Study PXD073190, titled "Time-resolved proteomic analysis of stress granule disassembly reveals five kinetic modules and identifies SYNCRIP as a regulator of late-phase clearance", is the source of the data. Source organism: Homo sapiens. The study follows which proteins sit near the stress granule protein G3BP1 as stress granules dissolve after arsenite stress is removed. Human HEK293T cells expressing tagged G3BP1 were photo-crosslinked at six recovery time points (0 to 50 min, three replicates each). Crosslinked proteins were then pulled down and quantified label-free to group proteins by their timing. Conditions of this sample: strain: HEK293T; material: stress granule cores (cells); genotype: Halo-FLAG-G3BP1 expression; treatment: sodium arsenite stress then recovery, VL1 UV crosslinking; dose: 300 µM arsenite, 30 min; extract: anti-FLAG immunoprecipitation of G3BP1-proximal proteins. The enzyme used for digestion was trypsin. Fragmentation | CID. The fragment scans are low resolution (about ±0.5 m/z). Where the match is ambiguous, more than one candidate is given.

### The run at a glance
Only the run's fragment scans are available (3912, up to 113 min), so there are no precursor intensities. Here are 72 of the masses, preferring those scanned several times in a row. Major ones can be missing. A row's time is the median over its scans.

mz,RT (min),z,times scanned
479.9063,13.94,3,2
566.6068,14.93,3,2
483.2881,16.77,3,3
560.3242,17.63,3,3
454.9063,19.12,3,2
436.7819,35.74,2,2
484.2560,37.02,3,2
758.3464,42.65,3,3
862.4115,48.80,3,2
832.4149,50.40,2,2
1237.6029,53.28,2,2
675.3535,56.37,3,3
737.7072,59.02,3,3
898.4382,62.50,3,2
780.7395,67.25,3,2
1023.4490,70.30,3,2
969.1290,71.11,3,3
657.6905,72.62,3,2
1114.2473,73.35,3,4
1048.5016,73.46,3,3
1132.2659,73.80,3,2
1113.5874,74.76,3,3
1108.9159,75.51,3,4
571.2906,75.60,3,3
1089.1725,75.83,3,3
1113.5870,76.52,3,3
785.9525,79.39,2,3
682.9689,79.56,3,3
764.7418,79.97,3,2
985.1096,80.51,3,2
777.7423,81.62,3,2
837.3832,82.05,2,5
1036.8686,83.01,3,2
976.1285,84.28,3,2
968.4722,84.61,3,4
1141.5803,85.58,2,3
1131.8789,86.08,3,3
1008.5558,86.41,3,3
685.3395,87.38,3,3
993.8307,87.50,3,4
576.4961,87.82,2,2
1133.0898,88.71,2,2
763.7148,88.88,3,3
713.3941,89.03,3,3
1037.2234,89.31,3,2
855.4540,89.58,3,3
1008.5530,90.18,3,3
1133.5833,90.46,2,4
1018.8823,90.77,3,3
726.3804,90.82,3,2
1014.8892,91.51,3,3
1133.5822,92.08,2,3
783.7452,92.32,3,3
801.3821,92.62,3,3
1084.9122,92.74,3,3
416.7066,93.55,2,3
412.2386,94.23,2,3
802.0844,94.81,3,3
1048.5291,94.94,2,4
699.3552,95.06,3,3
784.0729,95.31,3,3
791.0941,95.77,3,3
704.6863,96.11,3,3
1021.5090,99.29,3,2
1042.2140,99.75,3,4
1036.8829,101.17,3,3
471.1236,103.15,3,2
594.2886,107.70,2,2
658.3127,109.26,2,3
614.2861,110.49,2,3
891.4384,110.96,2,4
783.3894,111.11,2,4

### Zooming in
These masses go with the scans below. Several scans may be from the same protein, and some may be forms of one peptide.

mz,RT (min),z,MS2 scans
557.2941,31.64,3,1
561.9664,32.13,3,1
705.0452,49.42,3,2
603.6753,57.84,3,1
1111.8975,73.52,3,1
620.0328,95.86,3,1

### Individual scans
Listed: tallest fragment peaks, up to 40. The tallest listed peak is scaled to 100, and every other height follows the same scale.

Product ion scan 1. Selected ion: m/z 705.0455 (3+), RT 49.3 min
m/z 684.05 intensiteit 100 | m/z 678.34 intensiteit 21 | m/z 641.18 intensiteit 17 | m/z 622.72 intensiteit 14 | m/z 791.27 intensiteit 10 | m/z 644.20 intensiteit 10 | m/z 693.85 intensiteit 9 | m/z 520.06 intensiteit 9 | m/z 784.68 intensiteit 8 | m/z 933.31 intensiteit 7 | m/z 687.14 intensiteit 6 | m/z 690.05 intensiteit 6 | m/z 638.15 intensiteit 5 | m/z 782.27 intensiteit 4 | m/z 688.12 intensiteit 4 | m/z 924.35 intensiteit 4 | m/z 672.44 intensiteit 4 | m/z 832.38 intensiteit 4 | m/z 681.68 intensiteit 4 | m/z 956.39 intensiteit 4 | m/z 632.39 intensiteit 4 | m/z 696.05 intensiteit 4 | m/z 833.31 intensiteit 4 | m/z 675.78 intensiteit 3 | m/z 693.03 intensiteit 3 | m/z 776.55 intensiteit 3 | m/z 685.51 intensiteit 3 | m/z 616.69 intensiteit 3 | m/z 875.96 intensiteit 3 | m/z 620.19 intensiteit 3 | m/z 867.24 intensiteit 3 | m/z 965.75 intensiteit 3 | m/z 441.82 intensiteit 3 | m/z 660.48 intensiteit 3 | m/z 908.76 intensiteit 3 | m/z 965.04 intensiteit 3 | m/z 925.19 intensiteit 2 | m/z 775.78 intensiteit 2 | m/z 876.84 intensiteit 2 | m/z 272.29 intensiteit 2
First choice: ALNSM(ox)GQDLERPLELRVR
Assignment confidence: 90%
Competing matches: nothing close
From: Desmoglein-1 (DSG1, Q02413), a common contaminant
Matched peaks: 520.06 is y8 2+, 641.18 is y10 2+, 672.44 is y5, 791.27 is y13 2+, 965.04 is y16 2+

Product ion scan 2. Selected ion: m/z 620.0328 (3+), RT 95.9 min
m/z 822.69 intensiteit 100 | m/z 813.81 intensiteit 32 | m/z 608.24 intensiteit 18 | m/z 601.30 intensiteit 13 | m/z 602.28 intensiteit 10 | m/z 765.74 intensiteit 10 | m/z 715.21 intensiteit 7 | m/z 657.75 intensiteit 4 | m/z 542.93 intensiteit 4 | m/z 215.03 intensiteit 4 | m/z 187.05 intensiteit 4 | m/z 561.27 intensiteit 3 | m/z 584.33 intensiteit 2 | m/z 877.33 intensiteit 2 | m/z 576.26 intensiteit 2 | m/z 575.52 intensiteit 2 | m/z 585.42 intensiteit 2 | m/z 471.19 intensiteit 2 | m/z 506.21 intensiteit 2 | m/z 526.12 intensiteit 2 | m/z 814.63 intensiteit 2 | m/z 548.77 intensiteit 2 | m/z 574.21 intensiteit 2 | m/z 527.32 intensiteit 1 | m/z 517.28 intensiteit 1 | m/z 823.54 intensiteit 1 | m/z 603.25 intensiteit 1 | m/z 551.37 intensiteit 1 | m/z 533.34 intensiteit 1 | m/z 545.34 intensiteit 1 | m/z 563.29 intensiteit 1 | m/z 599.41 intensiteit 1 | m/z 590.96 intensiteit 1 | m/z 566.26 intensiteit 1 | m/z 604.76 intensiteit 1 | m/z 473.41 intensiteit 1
First choice: DVNTDFLLILLKGLQR
Assignment confidence: 99%
Competing matches: nothing close
From: ATP-dependent RNA helicase DHX30 (DHX30, Q7L2E3)
Matched peaks: 187.05 is a2, 215.03 is b2, 601.30 is y5, 657.75 is y11 2+, 715.21 is y12 2+, 765.74 is y13 2+, 813.81 is y14-H2O 2+, 822.69 is y14 2+

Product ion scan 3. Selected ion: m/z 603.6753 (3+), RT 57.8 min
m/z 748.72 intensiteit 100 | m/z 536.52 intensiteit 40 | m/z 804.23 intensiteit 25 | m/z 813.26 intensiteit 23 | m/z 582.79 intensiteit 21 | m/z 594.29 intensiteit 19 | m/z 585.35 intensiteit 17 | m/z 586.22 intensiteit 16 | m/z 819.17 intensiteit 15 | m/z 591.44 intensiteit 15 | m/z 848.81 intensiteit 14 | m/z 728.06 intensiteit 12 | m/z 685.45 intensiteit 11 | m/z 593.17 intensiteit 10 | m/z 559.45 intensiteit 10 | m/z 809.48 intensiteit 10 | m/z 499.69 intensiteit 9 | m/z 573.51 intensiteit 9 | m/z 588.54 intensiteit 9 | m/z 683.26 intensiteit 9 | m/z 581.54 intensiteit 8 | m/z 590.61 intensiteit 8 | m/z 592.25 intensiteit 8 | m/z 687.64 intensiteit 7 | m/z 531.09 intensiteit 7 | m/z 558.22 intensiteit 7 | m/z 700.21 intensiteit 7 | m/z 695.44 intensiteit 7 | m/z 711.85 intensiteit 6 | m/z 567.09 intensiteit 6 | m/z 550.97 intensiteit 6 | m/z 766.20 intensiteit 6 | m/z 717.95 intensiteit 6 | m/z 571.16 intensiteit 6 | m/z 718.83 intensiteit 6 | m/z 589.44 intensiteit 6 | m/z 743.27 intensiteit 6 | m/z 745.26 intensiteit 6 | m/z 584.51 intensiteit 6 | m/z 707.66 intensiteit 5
First choice: LAEPYGKIKNYILMR
Assignment confidence: 99%
Competing matches: nothing close
From: Matrin-3 (MATR3, P43243)
Matched peaks: 536.52 is y13-H2O 3+, 695.44 is y5, 748.72 is y12 2+, 809.48 is y6, 813.26 is y13 2+, 848.81 is y14 2+

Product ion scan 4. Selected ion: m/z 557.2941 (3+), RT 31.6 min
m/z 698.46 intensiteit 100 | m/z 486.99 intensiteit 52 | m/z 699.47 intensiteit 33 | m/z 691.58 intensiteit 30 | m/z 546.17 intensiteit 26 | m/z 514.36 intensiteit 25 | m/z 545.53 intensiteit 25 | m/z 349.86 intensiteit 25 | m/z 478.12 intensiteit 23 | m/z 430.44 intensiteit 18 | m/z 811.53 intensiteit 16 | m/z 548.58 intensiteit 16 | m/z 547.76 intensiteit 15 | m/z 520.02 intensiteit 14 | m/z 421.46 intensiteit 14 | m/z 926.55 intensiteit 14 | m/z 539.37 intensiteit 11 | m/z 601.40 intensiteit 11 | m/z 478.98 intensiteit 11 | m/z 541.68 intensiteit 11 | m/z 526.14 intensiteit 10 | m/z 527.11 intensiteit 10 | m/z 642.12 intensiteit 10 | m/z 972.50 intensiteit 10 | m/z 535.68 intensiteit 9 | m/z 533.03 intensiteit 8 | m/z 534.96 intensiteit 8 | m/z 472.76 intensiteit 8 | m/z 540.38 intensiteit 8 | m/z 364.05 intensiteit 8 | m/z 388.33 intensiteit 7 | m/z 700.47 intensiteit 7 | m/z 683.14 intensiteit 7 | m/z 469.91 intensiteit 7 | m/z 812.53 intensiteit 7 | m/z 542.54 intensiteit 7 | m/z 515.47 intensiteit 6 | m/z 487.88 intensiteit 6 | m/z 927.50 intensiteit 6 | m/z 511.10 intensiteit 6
First choice: C(cam)KVNNKDLPSPIER
Assignment confidence: 99%
Competing matches: nothing close
Matched peaks: 349.86 is y6 2+, 388.33 is b3, 421.46 is b7-H2O 2+, 430.44 is b7 2+, 486.99 is b8 2+, 514.36 is y4, 515.47 is y4 M+1, 535.68 is b9 2+, 601.40 is y5, 642.12 is y11 2+, 691.58 is y12 2+, 698.46 is y6, 699.47 is y6 M+1, 811.53 is y7, 812.53 is y7 M+1, 926.55 is y8, 927.50 is y8 M+1, 972.50 is b8

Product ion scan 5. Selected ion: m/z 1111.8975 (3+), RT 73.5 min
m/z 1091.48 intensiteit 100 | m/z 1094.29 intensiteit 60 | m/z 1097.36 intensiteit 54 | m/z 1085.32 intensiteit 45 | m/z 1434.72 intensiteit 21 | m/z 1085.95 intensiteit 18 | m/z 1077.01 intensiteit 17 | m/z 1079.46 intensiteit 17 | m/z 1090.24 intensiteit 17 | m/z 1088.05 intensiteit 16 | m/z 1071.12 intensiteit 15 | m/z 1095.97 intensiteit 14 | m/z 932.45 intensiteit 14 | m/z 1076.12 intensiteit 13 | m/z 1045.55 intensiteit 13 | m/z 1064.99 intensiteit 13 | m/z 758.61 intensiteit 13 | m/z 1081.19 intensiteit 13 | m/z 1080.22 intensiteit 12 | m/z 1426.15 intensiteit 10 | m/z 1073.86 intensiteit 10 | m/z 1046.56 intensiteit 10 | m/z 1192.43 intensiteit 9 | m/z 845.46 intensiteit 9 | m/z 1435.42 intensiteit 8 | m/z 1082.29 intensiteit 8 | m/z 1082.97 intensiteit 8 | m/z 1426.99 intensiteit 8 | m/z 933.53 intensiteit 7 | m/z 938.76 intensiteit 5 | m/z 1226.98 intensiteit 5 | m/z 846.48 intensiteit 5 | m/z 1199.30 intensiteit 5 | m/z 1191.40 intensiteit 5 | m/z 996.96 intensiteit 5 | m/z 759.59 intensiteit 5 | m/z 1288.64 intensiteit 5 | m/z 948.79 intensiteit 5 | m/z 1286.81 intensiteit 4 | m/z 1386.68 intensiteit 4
First choice: IITHPNFNGNTLDNDIMLIKLSSPATLNSR, carrying an aluminium ion in place of three protons (+23.958 Da) at an undetermined site
Assignment confidence: 40%
Competing matches: something unlisted [60%]
From: Trypsin (P00761, Sus scrofa), a common contaminant, if the peptide is right
Matched peaks: 758.61 is y7, 759.59 is y7 M+1, 845.46 is y8, 846.48 is y8 M+1, 932.45 is y9, 933.53 is y9 M+1, 1045.55 is y10, 1046.56 is y10 M+1, 1081.19 is b19 2+, 1091.48 is b10-NH3, 1199.30 is y22 2+, 1286.81 is y12, 1288.64 is b23 2+, 1386.68 is y25 2+, 1435.42 is y26 2+

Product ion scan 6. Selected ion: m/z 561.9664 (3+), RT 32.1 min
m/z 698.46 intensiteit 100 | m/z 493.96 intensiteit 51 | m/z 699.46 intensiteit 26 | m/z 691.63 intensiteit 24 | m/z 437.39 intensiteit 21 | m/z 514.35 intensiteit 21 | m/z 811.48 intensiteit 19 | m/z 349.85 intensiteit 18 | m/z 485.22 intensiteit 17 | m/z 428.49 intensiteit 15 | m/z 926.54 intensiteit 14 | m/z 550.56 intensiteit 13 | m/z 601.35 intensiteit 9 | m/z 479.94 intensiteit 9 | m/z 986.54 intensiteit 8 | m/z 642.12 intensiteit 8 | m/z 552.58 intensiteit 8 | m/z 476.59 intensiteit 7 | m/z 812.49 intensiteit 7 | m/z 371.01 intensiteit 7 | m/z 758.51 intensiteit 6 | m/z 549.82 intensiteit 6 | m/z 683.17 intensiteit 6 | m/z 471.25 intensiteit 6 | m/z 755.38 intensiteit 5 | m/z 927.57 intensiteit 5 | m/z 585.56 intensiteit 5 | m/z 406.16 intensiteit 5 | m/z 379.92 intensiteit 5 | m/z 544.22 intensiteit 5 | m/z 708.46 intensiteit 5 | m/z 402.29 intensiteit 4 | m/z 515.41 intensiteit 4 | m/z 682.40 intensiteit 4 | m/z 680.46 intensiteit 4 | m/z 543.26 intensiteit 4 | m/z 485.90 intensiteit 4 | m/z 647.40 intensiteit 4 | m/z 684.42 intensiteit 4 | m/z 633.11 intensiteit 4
Compared with scan 4, the neutral mass is about 14.02 Da heavier. Recurring here: that scan's y4, y5, y6, y6 2+, y7, y8, y11 2+ and y12 2+. Moved by the same mass, divided by the ion's charge: scan 4's b3 to 402.29, b7 2+ to 437.39, b8 to 986.54, b8 2+ to 493.96.
First choice: C(pam)KVNNKDLPSPIER
Assignment confidence: 75%
Competing matches: something unlisted [25%]
Matched peaks: 349.85 is y6 2+, 379.92 is b6 2+, 402.29 is b3, 428.49 is b7-H2O 2+ or y11 3+, 437.39 is b7 2+, 493.96 is b8 2+, 514.35 is y4, 515.41 is y4 M+1, 601.35 is y5, 642.12 is y11 2+, 680.46 is y6-H2O, 691.63 is y12 2+, 698.46 is y6, 699.46 is y6 M+1, 758.51 is b6, 811.48 is y7, 812.49 is y7 M+1, 926.54 is y8, 927.57 is y8 M+1, 986.54 is b8

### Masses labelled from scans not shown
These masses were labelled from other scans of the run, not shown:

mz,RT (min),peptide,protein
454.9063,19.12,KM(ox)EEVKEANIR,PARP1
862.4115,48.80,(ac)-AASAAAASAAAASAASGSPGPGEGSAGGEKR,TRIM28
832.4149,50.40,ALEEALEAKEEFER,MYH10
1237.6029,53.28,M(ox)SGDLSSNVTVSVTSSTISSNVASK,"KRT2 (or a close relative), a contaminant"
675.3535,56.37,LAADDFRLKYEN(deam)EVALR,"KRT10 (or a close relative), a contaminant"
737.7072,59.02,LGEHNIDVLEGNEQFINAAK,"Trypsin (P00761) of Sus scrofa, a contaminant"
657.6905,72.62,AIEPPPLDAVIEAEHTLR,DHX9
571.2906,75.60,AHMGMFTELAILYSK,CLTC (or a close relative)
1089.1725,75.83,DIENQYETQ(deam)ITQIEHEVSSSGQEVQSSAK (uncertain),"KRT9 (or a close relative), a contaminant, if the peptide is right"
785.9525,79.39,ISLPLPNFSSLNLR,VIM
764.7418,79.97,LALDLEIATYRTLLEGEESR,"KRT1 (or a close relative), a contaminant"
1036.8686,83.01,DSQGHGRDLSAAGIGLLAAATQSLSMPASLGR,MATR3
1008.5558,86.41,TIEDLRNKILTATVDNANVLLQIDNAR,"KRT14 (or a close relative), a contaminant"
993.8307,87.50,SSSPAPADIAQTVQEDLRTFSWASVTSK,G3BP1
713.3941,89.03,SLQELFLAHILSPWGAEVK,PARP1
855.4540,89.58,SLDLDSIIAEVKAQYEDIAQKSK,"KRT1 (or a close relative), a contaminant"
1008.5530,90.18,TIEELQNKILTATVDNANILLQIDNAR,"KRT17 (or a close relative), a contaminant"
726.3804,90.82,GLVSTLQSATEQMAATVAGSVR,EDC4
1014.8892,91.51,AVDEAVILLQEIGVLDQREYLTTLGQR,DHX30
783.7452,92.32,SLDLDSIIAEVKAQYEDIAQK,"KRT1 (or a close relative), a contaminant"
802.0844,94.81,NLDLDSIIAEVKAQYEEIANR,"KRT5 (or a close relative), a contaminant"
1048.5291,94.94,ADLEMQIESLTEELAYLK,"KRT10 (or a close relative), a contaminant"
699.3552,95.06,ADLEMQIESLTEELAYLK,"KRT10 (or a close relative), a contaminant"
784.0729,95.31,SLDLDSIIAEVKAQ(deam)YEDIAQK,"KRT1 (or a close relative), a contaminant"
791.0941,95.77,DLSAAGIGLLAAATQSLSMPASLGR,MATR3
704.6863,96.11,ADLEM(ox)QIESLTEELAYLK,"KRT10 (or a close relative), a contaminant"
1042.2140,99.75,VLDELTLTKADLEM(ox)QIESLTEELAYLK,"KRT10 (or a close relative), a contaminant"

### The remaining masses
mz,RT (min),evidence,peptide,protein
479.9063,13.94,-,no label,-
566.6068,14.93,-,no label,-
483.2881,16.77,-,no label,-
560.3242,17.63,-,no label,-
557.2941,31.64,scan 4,C(cam)KVNNKDLPSPIER,-
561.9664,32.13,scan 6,C(pam)KVNNKDLPSPIER (uncertain),-
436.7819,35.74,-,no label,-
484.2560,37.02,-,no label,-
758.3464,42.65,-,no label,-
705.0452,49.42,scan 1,ALNSM(ox)GQDLERPLELRVR,"DSG1, a contaminant"
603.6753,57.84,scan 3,LAEPYGKIKNYILMR,MATR3
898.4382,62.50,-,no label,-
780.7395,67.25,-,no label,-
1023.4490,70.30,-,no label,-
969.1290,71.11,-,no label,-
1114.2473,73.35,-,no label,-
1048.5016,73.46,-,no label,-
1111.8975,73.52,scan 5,"IITHPNFNGNTLDNDIMLIKLSSPATLNSR, carrying an aluminium ion in place of three protons (+23.958 Da) at an undetermined site (only a guess)","Trypsin (P00761) of Sus scrofa, a contaminant, if the peptide is right"
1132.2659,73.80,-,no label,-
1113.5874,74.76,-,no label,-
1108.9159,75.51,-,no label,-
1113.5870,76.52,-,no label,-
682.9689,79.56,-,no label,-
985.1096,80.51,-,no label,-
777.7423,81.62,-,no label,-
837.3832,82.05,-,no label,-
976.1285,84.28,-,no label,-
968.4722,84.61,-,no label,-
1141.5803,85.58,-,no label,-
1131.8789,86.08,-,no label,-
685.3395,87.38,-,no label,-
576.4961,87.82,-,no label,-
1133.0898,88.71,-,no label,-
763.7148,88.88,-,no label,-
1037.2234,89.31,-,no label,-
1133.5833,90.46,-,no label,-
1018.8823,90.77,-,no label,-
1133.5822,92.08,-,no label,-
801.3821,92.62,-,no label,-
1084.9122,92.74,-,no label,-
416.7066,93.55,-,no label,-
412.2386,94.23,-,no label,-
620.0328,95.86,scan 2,DVNTDFLLILLKGLQR,DHX30
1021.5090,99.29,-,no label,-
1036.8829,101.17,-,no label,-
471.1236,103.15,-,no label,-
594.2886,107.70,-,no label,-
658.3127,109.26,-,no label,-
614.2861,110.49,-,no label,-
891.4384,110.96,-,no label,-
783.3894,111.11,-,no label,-